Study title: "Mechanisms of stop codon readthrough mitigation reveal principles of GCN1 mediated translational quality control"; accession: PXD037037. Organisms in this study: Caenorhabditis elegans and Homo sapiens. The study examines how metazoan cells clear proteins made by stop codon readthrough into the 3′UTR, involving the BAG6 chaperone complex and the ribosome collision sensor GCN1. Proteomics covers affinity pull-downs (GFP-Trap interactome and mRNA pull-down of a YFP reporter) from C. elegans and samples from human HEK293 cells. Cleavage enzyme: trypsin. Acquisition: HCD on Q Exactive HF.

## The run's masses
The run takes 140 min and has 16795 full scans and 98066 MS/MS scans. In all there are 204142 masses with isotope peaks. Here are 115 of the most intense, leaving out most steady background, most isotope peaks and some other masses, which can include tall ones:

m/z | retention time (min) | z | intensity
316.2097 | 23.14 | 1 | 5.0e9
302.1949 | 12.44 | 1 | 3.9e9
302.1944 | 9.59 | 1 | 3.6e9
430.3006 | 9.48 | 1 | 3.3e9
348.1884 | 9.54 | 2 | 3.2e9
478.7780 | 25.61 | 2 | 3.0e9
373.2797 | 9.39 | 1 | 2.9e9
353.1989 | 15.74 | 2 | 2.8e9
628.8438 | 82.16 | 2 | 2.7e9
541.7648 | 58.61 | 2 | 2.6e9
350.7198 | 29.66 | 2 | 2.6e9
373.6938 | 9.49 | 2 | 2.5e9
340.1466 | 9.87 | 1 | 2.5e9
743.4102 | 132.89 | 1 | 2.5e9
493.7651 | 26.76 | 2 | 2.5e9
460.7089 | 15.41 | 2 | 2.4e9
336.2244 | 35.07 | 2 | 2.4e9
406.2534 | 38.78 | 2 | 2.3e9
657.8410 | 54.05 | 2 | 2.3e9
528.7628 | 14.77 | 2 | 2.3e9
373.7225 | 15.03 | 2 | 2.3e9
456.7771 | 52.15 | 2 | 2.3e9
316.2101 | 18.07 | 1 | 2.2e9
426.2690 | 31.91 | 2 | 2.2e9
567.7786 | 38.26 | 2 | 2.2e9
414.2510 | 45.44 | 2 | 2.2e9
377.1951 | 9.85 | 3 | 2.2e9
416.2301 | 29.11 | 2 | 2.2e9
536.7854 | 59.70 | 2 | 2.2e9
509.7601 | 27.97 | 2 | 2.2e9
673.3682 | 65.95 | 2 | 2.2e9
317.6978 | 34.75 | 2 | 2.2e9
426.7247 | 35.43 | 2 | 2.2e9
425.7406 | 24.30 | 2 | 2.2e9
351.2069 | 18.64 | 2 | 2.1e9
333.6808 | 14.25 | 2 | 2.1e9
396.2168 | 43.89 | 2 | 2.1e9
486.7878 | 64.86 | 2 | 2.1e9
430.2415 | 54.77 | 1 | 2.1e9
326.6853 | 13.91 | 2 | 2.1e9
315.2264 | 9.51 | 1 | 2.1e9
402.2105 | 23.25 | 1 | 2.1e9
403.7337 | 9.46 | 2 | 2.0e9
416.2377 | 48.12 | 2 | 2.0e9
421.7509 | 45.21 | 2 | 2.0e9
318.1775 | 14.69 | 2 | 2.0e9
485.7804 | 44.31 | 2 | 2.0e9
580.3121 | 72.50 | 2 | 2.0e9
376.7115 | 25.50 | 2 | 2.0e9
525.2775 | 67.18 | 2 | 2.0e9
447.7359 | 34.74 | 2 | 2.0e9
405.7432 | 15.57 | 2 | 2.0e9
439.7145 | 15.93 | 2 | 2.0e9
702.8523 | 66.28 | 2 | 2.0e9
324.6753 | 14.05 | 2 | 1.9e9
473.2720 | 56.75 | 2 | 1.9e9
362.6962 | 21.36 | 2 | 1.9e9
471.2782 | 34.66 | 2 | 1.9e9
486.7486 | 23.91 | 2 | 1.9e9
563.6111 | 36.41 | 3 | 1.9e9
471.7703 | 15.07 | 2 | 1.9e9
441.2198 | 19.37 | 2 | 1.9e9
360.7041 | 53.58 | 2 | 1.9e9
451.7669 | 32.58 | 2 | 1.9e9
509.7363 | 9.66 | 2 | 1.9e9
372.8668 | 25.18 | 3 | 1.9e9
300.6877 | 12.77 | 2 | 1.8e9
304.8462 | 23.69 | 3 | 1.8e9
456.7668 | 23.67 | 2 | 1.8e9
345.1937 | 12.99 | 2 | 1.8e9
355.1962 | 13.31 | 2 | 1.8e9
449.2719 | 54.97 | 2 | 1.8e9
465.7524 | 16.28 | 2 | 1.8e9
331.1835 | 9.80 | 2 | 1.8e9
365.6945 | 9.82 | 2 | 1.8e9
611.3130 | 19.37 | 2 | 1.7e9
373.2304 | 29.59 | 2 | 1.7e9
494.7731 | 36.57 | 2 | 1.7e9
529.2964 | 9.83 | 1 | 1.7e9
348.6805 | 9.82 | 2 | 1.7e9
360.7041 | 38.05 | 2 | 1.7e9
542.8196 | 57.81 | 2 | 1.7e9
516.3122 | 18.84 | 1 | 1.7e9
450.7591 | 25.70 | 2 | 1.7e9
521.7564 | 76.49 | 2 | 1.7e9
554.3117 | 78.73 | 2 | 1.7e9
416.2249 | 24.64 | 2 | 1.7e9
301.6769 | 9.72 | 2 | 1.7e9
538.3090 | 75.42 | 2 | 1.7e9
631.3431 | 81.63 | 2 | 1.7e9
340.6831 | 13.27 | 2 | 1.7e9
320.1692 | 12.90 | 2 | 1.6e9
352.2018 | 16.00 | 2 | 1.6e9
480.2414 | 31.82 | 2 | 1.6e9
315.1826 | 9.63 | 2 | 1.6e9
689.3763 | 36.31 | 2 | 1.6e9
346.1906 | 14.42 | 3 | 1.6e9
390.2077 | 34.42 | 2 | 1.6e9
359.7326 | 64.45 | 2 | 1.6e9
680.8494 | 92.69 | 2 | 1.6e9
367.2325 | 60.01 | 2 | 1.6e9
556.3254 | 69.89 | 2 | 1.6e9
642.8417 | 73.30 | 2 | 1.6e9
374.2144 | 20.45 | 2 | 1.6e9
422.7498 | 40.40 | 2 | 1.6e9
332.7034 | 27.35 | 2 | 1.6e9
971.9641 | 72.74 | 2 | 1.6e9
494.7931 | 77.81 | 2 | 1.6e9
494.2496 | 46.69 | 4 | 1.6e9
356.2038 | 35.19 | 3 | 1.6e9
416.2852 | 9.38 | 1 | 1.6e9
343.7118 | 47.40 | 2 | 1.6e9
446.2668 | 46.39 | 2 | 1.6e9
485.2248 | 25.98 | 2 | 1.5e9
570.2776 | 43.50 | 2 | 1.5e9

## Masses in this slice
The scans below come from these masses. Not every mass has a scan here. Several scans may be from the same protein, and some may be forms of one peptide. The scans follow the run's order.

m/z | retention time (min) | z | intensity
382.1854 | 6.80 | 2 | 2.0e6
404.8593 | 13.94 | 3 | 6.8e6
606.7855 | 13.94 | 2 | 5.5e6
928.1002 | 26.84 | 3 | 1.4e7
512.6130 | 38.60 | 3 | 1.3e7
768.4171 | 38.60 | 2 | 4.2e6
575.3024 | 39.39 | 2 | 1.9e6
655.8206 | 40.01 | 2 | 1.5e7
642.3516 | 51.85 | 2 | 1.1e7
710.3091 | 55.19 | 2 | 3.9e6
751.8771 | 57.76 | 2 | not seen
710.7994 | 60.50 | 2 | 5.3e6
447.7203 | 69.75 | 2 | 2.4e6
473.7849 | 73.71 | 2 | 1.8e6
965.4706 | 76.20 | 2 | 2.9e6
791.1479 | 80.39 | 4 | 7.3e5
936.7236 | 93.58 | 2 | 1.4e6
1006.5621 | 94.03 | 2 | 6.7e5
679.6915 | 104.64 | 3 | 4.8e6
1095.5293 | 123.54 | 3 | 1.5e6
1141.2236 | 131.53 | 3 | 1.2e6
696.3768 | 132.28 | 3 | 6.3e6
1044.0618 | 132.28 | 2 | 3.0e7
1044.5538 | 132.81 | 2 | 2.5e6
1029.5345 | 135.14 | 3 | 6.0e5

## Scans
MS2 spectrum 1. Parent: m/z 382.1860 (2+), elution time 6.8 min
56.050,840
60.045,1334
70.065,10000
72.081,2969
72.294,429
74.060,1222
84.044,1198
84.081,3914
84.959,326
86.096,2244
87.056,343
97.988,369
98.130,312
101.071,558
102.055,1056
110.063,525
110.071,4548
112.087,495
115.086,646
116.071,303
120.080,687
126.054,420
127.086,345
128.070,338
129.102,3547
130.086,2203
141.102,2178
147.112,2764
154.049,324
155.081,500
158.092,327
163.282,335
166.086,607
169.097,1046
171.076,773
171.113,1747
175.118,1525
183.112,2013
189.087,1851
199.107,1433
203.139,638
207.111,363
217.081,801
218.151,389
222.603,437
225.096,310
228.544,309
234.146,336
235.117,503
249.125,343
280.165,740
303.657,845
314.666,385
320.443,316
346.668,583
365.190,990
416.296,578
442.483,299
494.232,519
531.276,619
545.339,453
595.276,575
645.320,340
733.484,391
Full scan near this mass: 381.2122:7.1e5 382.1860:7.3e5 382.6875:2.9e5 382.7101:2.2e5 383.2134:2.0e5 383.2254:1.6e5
Putative peptide: APTEM(ox)AK (very strong, 99%)
What each peak is:
* 147.112 = y1+ +K
* 218.151 = y2+ +A
* 365.190 = y3+ +M(ox)
* 494.232 = y4+ +E
* 595.276 = y5+ +T
* 346.668 = y6++ +P
* 169.097 = b2+ +AP
* 129.102 = y1-H2O+
* 130.086 = y1-NH3+
* 531.276 = y5-CH4SO+
* 314.666 = y6-CH4SO++
* 141.102 = a2+
* 70.065 = immonium P
* 74.060 = immonium T
* 84.044 = immonium E-H2O
* 84.081 = immonium K-NH3
* 102.055 = immonium E

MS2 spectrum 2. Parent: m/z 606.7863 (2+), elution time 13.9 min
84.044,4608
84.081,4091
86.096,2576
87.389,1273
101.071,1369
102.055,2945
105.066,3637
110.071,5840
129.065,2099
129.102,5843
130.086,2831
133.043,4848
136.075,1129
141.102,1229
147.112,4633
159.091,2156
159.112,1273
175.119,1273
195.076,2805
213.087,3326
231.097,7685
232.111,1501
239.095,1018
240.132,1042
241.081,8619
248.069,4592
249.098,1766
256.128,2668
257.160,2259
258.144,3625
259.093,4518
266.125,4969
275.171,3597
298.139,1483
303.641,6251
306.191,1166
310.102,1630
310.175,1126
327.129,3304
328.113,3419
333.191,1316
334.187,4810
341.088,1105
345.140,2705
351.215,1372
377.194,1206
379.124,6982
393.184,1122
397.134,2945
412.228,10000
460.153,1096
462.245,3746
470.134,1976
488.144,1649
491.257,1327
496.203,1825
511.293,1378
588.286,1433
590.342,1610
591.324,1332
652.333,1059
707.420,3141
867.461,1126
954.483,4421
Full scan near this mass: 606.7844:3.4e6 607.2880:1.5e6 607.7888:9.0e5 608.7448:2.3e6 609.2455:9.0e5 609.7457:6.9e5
Putative peptide: EESC(cam)VPVHQK (very strong, 99%)
What each peak is:
* 147.112 = y1+ +K
* 275.171 = y2+ +Q
* 412.228 = y3+ +H
* 511.293 = y4+ +V
* 707.420 = y6+ +VP
* 867.461 = y7+ +C(cam)
* 954.483 = y8+ +S
* 259.093 = b2+ +EE
* 129.102 = y1-H2O+
* 130.086 = y1-NH3+
* 257.160 = y2-H2O+
* 258.144 = y2-NH3+
* 591.324 = y5-NH3+
* 241.081 = b2-H2O+
* 328.113 = b3-H2O+
* 488.144 = b4-H2O+
* 102.055 = a1+
* 231.097 = a2+
* 334.187 = PVH internal
* 462.245 = PVHQ internal
* 84.044 = immonium E-H2O
* 84.081 = immonium K-NH3
* 101.071 = immonium Q
* 110.071 = immonium H
* 133.043 = immonium C(cam)

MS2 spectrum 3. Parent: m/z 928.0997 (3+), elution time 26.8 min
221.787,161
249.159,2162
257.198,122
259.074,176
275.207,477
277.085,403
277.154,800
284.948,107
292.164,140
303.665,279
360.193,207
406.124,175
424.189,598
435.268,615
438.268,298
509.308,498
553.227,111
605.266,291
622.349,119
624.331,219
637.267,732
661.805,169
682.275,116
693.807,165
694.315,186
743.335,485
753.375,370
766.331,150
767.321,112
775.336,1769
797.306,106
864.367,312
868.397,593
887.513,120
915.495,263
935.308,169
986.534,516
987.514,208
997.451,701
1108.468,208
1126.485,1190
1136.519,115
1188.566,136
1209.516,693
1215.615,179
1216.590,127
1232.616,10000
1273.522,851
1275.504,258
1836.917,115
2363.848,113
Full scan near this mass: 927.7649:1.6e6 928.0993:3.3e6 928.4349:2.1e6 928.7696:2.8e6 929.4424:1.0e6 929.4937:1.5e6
Putative peptide: YGEVEEINVC(cam)ENIGEHMVGNVYVK as its M+1 isotope (very weak, 35%); or KMAGKTSPWSNDATLQHVLM(ox)SDWY (very weak, 10%); or other (weak, 55%)
The fragments do not clearly separate these candidates.
What each peak is (best match):
* 622.349 = y5+
* 1232.616 = y11+
* 1216.590 = y21++

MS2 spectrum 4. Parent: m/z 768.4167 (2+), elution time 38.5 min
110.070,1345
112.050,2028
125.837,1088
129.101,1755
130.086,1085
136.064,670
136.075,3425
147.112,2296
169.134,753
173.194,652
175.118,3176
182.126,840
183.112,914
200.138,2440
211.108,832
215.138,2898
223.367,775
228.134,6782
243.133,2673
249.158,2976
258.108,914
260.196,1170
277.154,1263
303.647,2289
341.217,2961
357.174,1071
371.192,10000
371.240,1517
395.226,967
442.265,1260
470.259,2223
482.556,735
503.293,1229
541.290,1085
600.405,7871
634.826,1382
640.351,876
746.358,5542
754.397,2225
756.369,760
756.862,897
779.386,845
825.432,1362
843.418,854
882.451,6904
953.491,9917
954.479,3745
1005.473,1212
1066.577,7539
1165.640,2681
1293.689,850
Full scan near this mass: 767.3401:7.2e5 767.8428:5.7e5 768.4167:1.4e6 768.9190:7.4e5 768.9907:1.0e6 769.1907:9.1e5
Putative peptide: LEQVIAGANHSGAIR (very strong, 99%)
What each peak is:
* 175.118 = y1+ +R
* 503.293 = y5+
* 640.351 = y6+ +H
* 754.397 = y7+ +N
* 825.432 = y8+ +A
* 882.451 = y9+ +G
* 953.491 = y10+ +A
* 1066.577 = y11+ +I
* 1165.640 = y12+ +V
* 1293.689 = y13+ +Q
* 243.133 = b2+ +LE
* 371.192 = b3+ +Q
* 470.259 = b4+ +V
* 215.138 = a2+
* 442.265 = a4+
* 200.138 = QV-CO internal
* 228.134 = QV internal
* 258.108 = EQ internal
* 341.217 = QVI internal
* 357.174 = EQV internal
* 110.070 = immonium H

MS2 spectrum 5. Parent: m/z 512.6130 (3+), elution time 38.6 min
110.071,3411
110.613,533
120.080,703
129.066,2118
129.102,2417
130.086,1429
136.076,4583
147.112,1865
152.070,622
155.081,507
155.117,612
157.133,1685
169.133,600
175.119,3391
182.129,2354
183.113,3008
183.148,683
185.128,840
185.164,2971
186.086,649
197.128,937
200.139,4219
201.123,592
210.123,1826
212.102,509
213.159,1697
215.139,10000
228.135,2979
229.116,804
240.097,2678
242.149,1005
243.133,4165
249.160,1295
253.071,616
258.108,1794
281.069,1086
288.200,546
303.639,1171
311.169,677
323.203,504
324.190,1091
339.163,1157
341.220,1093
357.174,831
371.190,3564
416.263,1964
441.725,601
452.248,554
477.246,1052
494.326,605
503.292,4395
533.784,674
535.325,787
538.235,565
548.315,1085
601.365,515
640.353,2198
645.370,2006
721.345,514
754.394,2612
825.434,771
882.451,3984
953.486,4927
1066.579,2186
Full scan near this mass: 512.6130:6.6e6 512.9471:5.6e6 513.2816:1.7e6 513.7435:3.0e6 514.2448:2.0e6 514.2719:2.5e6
The same neutral mass as scan 4, in a different charge state and at about the same time. The peaks in common include scan 4's y1+, y5+, y6+, y7+, y8+, y9+, y10+ and y11+.
Putative peptide: LEQVIAGANHSGAIR (very strong, 99%)
What each peak is:
* 175.119 = y1+ +R
* 288.200 = y2+ +I
* 416.263 = y4+ +GA
* 503.292 = y5+ +S
* 640.353 = y6+ +H
* 754.394 = y7+ +N
* 825.434 = y8+ +A
* 882.451 = y9+ +G
* 441.725 = y9++
* 953.486 = y10+ +A
* 477.246 = y10++
* 1066.579 = y11+ +I
* 533.784 = y11++
* 243.133 = b2+ +LE
* 371.190 = b3+ +Q
* 452.248 = b4-H2O+
* 215.139 = a2+
* 129.066 = AG internal
* 157.133 = IA-CO internal
* 185.128 = IA internal
* 185.164 = VI-CO internal
* 186.086 = AN internal
* 200.139 = QV-CO internal
* 213.159 = VI internal
* 228.135 = QV internal
* 240.097 = EQ-H2O internal
* 242.149 = IAG internal
* 258.108 = EQ internal
* 339.163 = EQV-H2O internal
* 341.220 = QVI internal
* 357.174 = EQV internal
* 110.071 = immonium H

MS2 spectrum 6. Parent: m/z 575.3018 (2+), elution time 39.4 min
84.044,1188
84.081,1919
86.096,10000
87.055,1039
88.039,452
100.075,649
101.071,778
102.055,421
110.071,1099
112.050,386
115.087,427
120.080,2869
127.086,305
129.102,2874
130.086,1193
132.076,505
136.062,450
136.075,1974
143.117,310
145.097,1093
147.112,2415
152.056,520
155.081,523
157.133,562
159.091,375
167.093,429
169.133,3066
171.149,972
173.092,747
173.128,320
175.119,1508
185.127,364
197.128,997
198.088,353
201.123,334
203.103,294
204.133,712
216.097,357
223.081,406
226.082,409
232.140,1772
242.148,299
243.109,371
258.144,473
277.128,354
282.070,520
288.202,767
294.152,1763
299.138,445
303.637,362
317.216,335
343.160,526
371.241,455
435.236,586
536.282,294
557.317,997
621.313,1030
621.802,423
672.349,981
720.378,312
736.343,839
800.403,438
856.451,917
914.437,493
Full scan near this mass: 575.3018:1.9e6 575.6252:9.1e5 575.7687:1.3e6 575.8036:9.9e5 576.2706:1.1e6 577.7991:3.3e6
Putative peptide: VH(cam)IEIGPDGR (very weak, 35%); or (cam)-VHIEIGPDGR (very weak, 5%); or other (weak, 60%)
The fragments leave the site open.
What each peak is (best match):
* 175.119 = y1+ +R
* 232.140 = y2+ +G
* 856.451 = y8+
* 294.152 = b2+ +VH(cam)
* 536.282 = b4+ +IE
* 84.044 = immonium E-H2O
* 86.096 = immonium L/I
* 88.039 = immonium D
* 102.055 = immonium E
* 110.071 = immonium H

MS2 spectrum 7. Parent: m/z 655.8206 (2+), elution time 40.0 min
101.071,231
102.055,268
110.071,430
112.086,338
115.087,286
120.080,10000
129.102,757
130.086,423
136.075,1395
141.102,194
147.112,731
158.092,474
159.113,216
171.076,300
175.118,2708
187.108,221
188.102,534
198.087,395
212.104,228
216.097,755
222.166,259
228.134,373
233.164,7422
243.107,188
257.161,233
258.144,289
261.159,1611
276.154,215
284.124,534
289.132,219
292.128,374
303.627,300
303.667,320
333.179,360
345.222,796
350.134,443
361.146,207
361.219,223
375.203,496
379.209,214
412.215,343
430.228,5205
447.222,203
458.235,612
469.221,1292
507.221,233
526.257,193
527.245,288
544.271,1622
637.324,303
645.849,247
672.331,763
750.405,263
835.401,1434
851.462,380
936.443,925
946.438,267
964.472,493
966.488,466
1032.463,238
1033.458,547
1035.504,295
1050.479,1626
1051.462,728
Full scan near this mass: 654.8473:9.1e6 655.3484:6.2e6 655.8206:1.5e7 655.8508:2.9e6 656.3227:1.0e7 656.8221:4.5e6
Putative peptide: FLNTYQNPGEK (very strong, 99%)
What each peak is:
* 147.112 = y1+ +K
* 276.154 = y2+ +E
* 333.179 = y3+ +G
* 430.228 = y4+ +P
* 544.271 = y5+ +N
* 672.331 = y6+ +Q
* 835.401 = y7+ +Y
* 936.443 = y8+ +T
* 1050.479 = y9+ +N
* 261.159 = b2+ +FL
* 375.203 = b3+ +N
* 1035.504 = b9+
* 129.102 = y1-H2O+
* 130.086 = y1-NH3+
* 258.144 = y2-H2O+
* 412.215 = y4-H2O+
* 526.257 = y5-H2O+
* 527.245 = y5-NH3+
* 1032.463 = y9-H2O+
* 1033.458 = y9-NH3+
* 458.235 = b4-H2O+
* 233.164 = a2+
* 188.102 = NT-CO internal
* 198.087 = NT-H2O internal
* 212.104 = NP internal
* 216.097 = NT internal
* 228.134 = LN internal
* 243.107 = QN internal
* 284.124 = PGE internal
* 292.128 = YQ internal
* 507.221 = NTYQ internal
* 101.071 = immonium Q
* 102.055 = immonium E
* 120.080 = immonium F
* 136.075 = immonium Y

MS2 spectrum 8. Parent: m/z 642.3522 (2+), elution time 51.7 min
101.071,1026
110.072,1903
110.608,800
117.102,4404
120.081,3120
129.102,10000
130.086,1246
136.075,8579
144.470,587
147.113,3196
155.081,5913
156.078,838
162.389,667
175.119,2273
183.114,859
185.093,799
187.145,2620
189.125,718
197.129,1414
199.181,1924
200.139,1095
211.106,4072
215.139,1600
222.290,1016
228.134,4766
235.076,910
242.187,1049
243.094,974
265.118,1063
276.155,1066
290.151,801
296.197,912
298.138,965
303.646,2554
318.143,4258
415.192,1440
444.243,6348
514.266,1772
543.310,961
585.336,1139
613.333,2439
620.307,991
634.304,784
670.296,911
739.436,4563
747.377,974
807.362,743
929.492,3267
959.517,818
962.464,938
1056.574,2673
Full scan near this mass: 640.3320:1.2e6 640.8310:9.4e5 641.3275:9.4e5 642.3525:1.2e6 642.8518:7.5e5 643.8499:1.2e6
Putative peptide: VQPGYPVVPAEK (very strong, 99%)
What each peak is:
* 147.113 = y1+ +K
* 276.155 = y2+ +E
* 444.243 = y4+ +PA
* 543.310 = y5+ +V
* 739.436 = y7+ +PV
* 959.517 = y9+ +GY
* 1056.574 = y10+ +P
* 228.134 = b2+ +VQ
* 129.102 = y1-H2O+
* 130.086 = y1-NH3+
* 211.106 = b2-NH3+
* 200.139 = a2+
* 296.197 = PVV internal
* 298.138 = PAE internal
* 318.143 = PGY internal
* 514.266 = PGYPV internal
* 613.333 = PGYPVV internal
* 101.071 = immonium Q
* 136.075 = immonium Y

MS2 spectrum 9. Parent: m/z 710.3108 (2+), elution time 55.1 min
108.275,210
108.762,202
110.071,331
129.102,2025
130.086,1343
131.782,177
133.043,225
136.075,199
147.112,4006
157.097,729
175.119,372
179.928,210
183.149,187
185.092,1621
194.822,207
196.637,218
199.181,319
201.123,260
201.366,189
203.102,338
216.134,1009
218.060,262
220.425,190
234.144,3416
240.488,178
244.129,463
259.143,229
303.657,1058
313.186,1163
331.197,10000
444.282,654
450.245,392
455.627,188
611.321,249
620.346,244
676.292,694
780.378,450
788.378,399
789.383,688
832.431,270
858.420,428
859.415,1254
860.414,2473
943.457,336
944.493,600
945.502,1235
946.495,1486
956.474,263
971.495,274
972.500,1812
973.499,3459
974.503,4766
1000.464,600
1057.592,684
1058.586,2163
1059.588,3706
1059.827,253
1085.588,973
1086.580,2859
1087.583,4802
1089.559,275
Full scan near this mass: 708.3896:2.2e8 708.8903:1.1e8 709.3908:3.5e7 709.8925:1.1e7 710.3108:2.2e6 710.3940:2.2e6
Putative peptide: TGTC(cam)GYC(cam)GLQFR (strong, 85%); or TTGC(cam)GYC(cam)GLQFR (very weak, 5%)
The peaks leave doubt about the order of one residue pair.
What each peak is (best match):
* 175.119 = y1+ +R
* 450.245 = y3+ +QF
* 620.346 = y5+ +GL
* 780.378 = y6+ +C(cam)
* 1000.464 = y8+ +GY
* 133.043 = immonium C(cam)
* 136.075 = immonium Y

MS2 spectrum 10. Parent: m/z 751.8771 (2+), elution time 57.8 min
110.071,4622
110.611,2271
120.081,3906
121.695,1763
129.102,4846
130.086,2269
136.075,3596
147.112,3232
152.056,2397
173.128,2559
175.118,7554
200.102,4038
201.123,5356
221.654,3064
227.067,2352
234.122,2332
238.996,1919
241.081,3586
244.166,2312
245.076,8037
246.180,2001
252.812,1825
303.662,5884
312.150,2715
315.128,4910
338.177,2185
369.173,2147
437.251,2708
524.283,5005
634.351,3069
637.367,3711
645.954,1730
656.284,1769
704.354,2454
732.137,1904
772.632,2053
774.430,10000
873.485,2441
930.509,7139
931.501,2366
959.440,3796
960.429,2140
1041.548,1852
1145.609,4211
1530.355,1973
Putative peptide: EDISQGVHISVYR (strong, 90%)
What each peak is:
* 175.118 = y1+ +R
* 338.177 = y2+ +Y
* 437.251 = y3+ +V
* 524.283 = y4+ +S
* 637.367 = y5+ +I
* 774.430 = y6+ +H
* 873.485 = y7+ +V
* 930.509 = y8+ +G
* 1145.609 = y10+ +SQ
* 245.076 = b2+ +ED
* 1041.548 = y9-NH3+
* 227.067 = b2-H2O+
* 173.128 = IS-CO internal
* 201.123 = IS internal
* 110.071 = immonium H
* 136.075 = immonium Y

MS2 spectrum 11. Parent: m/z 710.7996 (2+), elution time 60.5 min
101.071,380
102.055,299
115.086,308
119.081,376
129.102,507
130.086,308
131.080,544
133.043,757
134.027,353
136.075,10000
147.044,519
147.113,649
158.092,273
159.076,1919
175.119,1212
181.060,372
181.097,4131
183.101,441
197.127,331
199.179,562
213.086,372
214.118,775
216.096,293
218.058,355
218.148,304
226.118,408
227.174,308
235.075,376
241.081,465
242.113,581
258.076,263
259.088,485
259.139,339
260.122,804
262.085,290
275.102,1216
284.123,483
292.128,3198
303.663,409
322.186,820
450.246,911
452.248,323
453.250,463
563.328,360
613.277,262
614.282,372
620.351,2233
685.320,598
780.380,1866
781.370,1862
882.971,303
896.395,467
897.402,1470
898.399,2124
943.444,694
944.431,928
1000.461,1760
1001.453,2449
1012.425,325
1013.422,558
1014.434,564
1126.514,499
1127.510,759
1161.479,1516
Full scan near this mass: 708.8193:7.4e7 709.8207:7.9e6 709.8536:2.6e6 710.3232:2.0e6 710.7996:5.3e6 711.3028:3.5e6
Putative peptide: no reliable match

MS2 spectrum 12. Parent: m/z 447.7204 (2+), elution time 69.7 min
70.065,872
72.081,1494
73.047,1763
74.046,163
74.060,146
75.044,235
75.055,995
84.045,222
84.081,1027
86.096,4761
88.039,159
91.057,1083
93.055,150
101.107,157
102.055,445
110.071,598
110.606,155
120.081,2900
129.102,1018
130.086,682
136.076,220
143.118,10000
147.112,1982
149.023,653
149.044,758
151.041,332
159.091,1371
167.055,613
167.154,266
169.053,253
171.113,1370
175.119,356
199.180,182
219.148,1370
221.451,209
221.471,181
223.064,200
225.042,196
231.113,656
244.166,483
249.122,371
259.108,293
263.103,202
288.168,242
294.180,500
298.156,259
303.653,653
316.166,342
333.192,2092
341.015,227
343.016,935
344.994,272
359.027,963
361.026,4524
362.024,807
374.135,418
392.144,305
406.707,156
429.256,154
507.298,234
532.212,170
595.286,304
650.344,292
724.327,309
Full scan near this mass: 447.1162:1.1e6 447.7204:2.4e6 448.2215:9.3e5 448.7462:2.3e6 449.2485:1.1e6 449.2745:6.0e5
Putative peptide: unidentified

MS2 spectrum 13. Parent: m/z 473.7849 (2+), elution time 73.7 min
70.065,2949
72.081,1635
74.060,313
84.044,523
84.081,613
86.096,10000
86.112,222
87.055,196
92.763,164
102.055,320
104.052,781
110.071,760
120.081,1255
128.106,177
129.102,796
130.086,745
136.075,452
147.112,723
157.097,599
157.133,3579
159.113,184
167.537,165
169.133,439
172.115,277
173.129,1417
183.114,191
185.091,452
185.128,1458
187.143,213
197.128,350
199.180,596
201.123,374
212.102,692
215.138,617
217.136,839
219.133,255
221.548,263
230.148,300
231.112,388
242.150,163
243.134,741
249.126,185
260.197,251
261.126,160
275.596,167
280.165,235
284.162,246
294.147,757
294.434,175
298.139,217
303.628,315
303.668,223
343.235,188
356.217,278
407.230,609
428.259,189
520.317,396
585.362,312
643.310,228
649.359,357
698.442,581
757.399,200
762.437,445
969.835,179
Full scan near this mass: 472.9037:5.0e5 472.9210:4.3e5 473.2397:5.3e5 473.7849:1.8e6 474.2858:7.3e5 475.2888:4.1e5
Putative peptide: ALLEIIM(ox)K (very strong, 99%)
What each peak is:
* 147.112 = y1+ +K
* 294.147 = y2+ +M(ox)
* 407.230 = y3+ +I
* 520.317 = y4+ +I
* 649.359 = y5+ +E
* 762.437 = y6+ +L
* 185.128 = b2+ +AL
* 129.102 = y1-H2O+
* 130.086 = y1-NH3+
* 230.148 = y2-CH4SO+
* 343.235 = y3-CH4SO+
* 585.362 = y5-CH4SO+
* 698.442 = y6-CH4SO+
* 157.133 = a2+
* 215.138 = LE-CO internal
* 243.134 = LE internal
* 261.126 = IM(ox) internal
* 356.217 = LLE internal
* 84.044 = immonium E-H2O
* 84.081 = immonium K-NH3
* 86.096 = immonium L/I
* 102.055 = immonium E
* 104.052 = immonium M

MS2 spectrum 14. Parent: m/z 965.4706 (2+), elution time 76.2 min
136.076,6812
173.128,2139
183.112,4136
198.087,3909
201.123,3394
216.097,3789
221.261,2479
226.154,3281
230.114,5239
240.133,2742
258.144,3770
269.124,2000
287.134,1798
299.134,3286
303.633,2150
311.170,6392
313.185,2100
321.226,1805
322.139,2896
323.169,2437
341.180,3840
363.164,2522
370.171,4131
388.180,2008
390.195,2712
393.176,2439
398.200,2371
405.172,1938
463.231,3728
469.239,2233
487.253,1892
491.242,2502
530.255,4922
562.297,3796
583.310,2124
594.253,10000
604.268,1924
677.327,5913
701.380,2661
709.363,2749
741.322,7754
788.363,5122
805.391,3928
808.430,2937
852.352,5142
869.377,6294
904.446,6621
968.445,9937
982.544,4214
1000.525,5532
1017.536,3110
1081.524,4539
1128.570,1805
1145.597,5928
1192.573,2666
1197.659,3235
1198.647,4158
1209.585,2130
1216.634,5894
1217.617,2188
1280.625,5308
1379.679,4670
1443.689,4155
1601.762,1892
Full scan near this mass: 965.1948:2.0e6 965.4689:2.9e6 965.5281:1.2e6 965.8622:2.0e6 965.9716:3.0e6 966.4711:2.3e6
Putative peptide: VTQSAYAQIVQFGM(ox)NEK (very strong, 99%)
What each peak is:
* 390.195 = y3+ +NEK
* 594.253 = y5+ +GM(ox)
* 741.322 = y6+ +F
* 869.377 = y7+ +Q
* 968.445 = y8+ +V
* 1081.524 = y9+ +I
* 1209.585 = y10+ +Q
* 1280.625 = y11+ +A
* 1443.689 = y12+ +Y
* 1601.762 = y14+ +SA
* 201.123 = b2+ +VT
* 487.253 = b5+ +QSA
* 258.144 = y2-H2O+
* 530.255 = y5-CH4SO+
* 677.327 = y6-CH4SO+
* 852.352 = y7-NH3+
* 904.446 = y8-CH4SO+
* 1017.536 = y9-CH4SO+
* 1145.597 = y10-CH4SO+
* 1192.573 = y10-NH3+
* 1216.634 = y11-CH4SO+
* 183.112 = b2-H2O+
* 311.170 = b3-H2O+
* 398.200 = b4-H2O+
* 469.239 = b5-H2O+
* 173.128 = a2+
* 269.124 = QSA-H2O internal
* 287.134 = QSA internal
* 313.185 = AQI internal
* 322.139 = SAY internal
* 363.164 = YAQ internal
* 388.180 = TQSA internal
* 393.176 = SAYA internal
* 136.076 = immonium Y

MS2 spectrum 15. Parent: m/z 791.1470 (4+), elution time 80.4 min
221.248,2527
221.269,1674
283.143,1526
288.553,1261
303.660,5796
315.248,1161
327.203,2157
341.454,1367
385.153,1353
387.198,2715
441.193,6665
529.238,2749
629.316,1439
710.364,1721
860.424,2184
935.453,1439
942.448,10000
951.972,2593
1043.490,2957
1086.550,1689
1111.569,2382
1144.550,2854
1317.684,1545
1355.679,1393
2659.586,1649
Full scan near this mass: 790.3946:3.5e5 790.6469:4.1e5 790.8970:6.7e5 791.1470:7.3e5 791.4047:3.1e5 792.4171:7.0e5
Putative peptide: DSKPNISAHHISLASC(cam)LALTTPSEELPDR as its M+2 isotope (weak, 60%); or other (weak, 40%)
What each peak is:
* 387.198 = y3+ +PDR
* 629.316 = y5+ +EL
* 942.448 = y8+ +PSE
* 1043.490 = y9+ +T
* 1144.550 = y10+ +T
* 951.972 = b18++

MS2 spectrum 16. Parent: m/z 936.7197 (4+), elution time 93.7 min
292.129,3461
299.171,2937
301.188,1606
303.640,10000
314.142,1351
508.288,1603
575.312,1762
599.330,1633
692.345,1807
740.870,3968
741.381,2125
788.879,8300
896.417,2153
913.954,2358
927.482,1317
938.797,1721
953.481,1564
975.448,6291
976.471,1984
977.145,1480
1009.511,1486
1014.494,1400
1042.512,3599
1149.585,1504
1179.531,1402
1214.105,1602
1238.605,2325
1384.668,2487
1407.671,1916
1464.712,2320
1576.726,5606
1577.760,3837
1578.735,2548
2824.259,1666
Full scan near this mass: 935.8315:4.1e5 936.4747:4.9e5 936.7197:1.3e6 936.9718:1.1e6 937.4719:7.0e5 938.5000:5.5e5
Putative peptide: LIYQGQLLGDDTQ(deam)TLGSLHLPPNC(cam)VLHC(cam)HVSTR (weak, 60%); or LIYQGQLLGDDTQTLGSLHLPPNC(cam)VLHC(cam)HVSTR as its M+1 isotope (very weak, 15%); or LIYQGQ(deam)LLGDDTQTLGSLHLPPNC(cam)VLHC(cam)HVSTR (very weak, 5%); or other (very weak, 20%)
What each peak is (best match):
* 599.330 = y5+
* 896.417 = y7+ +HC(cam)
* 1009.511 = y8+ +L
* 1576.726 = y13+
* 788.879 = y13++
* 913.954 = y15++ +HL
* 1042.512 = y18++ +GSL
* 1149.585 = y20++ +TL
* 1214.105 = y21++ +Q(deam)
* 1464.712 = y26++
* 1014.494 = y27+++ +L
* 575.312 = b5+
* 299.171 = GQL internal

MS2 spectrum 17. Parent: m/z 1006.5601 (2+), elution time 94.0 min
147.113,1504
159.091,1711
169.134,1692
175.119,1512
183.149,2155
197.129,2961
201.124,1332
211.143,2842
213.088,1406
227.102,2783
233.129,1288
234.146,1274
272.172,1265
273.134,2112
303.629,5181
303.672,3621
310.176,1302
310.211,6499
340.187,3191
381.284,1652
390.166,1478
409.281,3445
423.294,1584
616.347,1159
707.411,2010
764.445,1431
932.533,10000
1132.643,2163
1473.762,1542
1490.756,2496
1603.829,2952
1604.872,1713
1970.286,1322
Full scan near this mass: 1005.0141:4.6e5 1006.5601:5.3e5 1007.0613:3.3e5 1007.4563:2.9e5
Putative peptide: VPIVIQDDSLPAGPPPQIR (very strong, 99%)
What each peak is:
* 175.119 = y1+ +R
* 707.411 = y6+
* 764.445 = y7+ +G
* 932.533 = y9+ +PA
* 1132.643 = y11+ +SL
* 1490.756 = y14+ +QDD
* 1603.829 = y15+ +I
* 197.129 = b2+ +VP
* 310.211 = b3+ +I
* 409.281 = b4+ +V
* 169.134 = a2+
* 381.284 = a4+
* 183.149 = PI-CO internal
* 201.124 = SL internal
* 211.143 = PI internal
* 423.294 = PIVI internal

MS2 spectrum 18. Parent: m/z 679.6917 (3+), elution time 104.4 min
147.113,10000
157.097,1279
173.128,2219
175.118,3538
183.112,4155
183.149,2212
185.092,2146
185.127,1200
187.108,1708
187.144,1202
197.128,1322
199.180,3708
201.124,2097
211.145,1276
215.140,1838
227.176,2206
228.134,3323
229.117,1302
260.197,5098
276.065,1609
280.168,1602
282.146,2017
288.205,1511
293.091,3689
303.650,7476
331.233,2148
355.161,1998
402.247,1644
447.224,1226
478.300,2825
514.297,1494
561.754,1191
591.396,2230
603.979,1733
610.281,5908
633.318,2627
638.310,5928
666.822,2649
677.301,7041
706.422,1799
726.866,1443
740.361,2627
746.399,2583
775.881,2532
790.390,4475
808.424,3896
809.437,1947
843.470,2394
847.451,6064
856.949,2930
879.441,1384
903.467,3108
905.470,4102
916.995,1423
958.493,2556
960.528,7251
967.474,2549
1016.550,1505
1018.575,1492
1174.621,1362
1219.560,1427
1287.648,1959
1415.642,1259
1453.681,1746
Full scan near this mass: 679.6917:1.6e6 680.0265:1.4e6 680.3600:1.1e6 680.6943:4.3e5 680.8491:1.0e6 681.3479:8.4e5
Putative peptide: GAVPPSIQDLTDHDLFAIK (very strong, 99%)
What each peak is:
* 147.113 = y1+ +K
* 260.197 = y2+ +I
* 331.233 = y3+ +A
* 478.300 = y4+ +F
* 591.396 = y5+ +L
* 706.422 = y6+ +D
* 843.470 = y7+ +H
* 958.493 = y8+ +D
* 1287.648 = y11+ +DLT
* 808.424 = y14++ +SIQ
* 856.949 = y15++ +P
* 905.470 = y16++ +P
* 603.979 = y16+++
* 228.134 = b3+ +GAV
* 960.528 = b10-H2O+
* 282.146 = PPS internal
* 447.224 = DLFA internal
* 638.310 = PPSIQD internal

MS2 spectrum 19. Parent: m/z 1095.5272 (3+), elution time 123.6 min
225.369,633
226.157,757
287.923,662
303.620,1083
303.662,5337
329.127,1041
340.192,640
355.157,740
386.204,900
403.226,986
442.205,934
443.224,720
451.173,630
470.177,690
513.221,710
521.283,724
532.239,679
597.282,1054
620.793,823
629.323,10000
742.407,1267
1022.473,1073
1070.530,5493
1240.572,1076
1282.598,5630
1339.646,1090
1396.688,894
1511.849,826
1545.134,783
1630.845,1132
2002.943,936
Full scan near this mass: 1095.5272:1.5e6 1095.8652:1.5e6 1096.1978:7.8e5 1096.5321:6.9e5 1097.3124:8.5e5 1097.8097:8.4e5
Putative peptide: unassigned

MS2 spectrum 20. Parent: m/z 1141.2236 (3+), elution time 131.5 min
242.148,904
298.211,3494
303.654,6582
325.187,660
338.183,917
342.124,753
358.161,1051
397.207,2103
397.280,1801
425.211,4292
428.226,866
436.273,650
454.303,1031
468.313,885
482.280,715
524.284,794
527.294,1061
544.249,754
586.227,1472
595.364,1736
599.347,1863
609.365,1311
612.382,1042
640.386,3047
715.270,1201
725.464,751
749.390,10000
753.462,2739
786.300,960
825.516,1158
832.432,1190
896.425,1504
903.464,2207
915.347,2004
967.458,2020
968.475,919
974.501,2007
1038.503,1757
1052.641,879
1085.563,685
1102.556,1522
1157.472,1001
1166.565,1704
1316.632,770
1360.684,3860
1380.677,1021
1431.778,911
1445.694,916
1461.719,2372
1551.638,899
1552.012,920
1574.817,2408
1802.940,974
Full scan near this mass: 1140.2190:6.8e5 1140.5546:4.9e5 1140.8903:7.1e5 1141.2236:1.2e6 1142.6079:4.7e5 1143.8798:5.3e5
Putative peptide: ALLVWGIPVNC(cam)DEAEIEETLQAAM(ox)PQVSYR as its M+3 isotope (weak, 60%); or ALLVWGIPVN(deam)C(cam)DEAEIEETLQAAM(ox)PQVSYR as its M+2 isotope (very weak, 30%)
The 1 Da shift has two readings: isotope or deamidation.
What each peak is (best match):
* 338.183 = y2+ +YR
* 425.211 = y3+ +S
* 524.284 = y4+ +V
* 749.390 = y6+ +PQ
* 896.425 = y7+ +M(ox)
* 967.458 = y8+ +A
* 1038.503 = y9+ +A
* 1166.565 = y10+ +Q
* 1380.677 = y12+ +TL
* 298.211 = b3+ +ALL
* 397.280 = b4+ +V
* 640.386 = b6+ +WG
* 753.462 = b7+ +I
* 832.432 = y7-CH4SO+
* 903.464 = y8-CH4SO+
* 974.501 = y9-CH4SO+
* 1102.556 = y10-CH4SO+
* 612.382 = a6+
* 725.464 = a7+
* 325.187 = PQV internal
* 586.227 = PVNC(cam)D internal
* 715.270 = PVNC(cam)DE internal

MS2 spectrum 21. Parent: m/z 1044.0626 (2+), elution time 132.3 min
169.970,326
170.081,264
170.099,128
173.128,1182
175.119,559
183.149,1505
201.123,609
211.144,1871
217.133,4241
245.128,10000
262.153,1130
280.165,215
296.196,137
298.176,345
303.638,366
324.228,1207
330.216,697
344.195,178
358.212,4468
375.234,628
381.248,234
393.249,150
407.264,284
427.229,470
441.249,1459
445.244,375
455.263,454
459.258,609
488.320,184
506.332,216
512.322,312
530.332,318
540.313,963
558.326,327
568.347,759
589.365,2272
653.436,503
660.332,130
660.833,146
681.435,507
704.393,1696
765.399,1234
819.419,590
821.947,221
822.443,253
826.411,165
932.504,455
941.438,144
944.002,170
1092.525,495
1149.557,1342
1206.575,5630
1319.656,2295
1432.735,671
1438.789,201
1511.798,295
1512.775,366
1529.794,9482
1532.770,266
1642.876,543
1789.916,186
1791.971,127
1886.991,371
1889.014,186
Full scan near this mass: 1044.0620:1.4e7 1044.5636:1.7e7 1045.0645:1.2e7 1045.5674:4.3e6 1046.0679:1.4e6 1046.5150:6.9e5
Putative peptide: TVPFLPLLGGC(cam)IDDTILSR (very strong, 99%)
What each peak is:
* 175.119 = y1+ +R
* 262.153 = y2+ +S
* 375.234 = y3+ +L
* 488.320 = y4+ +I
* 589.365 = y5+ +T
* 704.393 = y6+ +D
* 819.419 = y7+ +D
* 932.504 = y8+ +I
* 1092.525 = y9+ +C(cam)
* 1149.557 = y10+ +G
* 1206.575 = y11+ +G
* 1319.656 = y12+ +L
* 660.332 = y12++
* 1432.735 = y13+ +L
* 1529.794 = y14+ +P
* 765.399 = y14++
* 1642.876 = y15+ +L
* 821.947 = y15++
* 1886.991 = y17+ +PF
* 944.002 = y17++
* 201.123 = b2+ +TV
* 298.176 = b3+ +P
* 445.244 = b4+ +F
* 558.326 = b5+ +L
* 358.212 = y3-NH3+
* 1511.798 = y14-H2O+
* 1512.775 = y14-NH3+
* 280.165 = b3-H2O+
* 427.229 = b4-H2O+
* 540.313 = b5-H2O+
* 173.128 = a2+
* 530.332 = a5+
* 183.149 = LP-CO internal
* 211.144 = LP internal
* 217.133 = PF-CO internal
* 245.128 = PF internal
* 324.228 = LPL internal
* 344.195 = VPF internal
* 381.248 = PLLG internal
* 455.263 = PFLP internal
* 568.347 = PFLPL internal
* 681.435 = PFLPLL internal
* 660.833 = y12++ iso1
* 822.443 = y15++ iso1

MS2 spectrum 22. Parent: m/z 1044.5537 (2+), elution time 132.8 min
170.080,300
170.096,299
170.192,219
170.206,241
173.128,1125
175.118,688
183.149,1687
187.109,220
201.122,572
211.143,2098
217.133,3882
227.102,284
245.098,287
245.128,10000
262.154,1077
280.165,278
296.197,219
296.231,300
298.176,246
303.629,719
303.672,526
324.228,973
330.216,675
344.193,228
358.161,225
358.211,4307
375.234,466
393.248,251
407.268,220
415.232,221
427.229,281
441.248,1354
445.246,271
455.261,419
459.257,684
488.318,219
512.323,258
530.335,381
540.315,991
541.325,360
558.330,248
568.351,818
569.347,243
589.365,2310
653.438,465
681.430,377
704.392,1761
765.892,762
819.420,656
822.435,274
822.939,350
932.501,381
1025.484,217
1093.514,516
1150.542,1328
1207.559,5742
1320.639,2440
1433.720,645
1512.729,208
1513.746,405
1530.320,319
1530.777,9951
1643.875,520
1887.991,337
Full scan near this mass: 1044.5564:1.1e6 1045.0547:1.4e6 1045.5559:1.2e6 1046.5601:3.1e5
Putative peptide: unidentified

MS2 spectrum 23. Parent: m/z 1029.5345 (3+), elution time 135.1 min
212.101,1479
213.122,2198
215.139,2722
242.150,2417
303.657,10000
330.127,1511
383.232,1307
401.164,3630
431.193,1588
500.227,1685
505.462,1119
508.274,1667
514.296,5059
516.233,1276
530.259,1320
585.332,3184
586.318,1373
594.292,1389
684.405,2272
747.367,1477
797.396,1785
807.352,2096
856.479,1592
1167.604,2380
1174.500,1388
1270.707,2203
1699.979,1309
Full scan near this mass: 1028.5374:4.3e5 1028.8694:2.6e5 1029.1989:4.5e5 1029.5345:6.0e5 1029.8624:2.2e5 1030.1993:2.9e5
Putative peptide: GDHAWSFLKDFLAGGVAAAVSKTAVAPIER as its M+2 isotope (weak, 60%); or other (weak, 40%)
What each peak is:
* 514.296 = y4+
* 585.332 = y5+ +A
* 684.405 = y6+ +V
* 856.479 = y8+ +TA
* 401.164 = b7++
* 242.150 = LAG internal

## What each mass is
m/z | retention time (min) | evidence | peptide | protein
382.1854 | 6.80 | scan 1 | APTEM(ox)AK | SCAF1
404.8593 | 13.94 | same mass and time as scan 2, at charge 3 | EESC(cam)VPVHQK | AKAP1
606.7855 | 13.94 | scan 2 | EESC(cam)VPVHQK | AKAP1
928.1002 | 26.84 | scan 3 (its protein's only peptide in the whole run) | YGEVEEINVC(cam)ENIGEHMVGNVYVK as its M+1 isotope (only a guess) | uaf-2, if the peptide is right (rests on one peptide)
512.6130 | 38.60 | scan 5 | LEQVIAGANHSGAIR | PNMA1
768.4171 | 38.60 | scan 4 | LEQVIAGANHSGAIR | PNMA1
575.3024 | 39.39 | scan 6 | VH(cam)IEIGPDGR (only a guess) | HNRNPH1 (or a close relative), if the peptide is right
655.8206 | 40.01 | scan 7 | FLNTYQNPGEK | PNMA1
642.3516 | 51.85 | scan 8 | VQPGYPVVPAEK | AKAP1
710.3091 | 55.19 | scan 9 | TGTC(cam)GYC(cam)GLQFR | NDUFS6
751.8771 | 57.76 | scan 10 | EDISQGVHISVYR | PRPF3
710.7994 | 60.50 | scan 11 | no label | -
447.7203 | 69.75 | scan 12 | no label | -
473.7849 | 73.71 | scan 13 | ALLEIIM(ox)K | DNAJB14
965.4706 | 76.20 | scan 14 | VTQSAYAQIVQFGM(ox)NEK | AFG3L2
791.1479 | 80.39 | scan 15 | DSKPNISAHHISLASC(cam)LALTTPSEELPDR as its M+2 isotope (uncertain) | AKAP1, if the peptide is right
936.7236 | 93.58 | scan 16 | LIYQGQLLGDDTQ(deam)TLGSLHLPPNC(cam)VLHC(cam)HVSTR (modification uncertain) | TMUB1
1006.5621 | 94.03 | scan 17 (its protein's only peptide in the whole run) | VPIVIQDDSLPAGPPPQIR | SZRD1 (rests on one peptide)
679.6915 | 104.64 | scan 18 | GAVPPSIQDLTDHDLFAIK | SCAF1
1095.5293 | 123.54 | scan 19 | no label | -
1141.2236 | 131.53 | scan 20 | ALLVWGIPVNC(cam)DEAEIEETLQAAM(ox)PQVSYR as its M+3 isotope (uncertain) | PNMA1
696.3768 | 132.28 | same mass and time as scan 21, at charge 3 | TVPFLPLLGGC(cam)IDDTILSR | MRPL10
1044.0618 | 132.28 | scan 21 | TVPFLPLLGGC(cam)IDDTILSR | MRPL10
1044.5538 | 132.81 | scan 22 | no label | -
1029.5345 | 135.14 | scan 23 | GDHAWSFLKDFLAGGVAAAVSKTAVAPIER as its M+2 isotope (uncertain) | SLC25A4, if the peptide is right

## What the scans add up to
- Scans 1 and 18: 2 peptides of Splicing factor, arginine/serine-rich 19 (SCAF1, Q9H7N4, Homo sapiens). These scans cover residues 684-702 and 883-889 of its 1312 residues.
- Scans 2 and 8: 2 peptides of A-kinase anchor protein 1, mitochondrial (AKAP1, Q92667, Homo sapiens). These scans cover residues 178-189 and 386-395 of its 903 residues. Scan 15 may belong here too.
- Scans 4, 5, 7 and 20: 3 peptides of Paraneoplastic antigen Ma1 (PNMA1, Q8ND90, Homo sapiens). These scans cover residues 20-49, 250-260 and 291-305 of its 353 residues.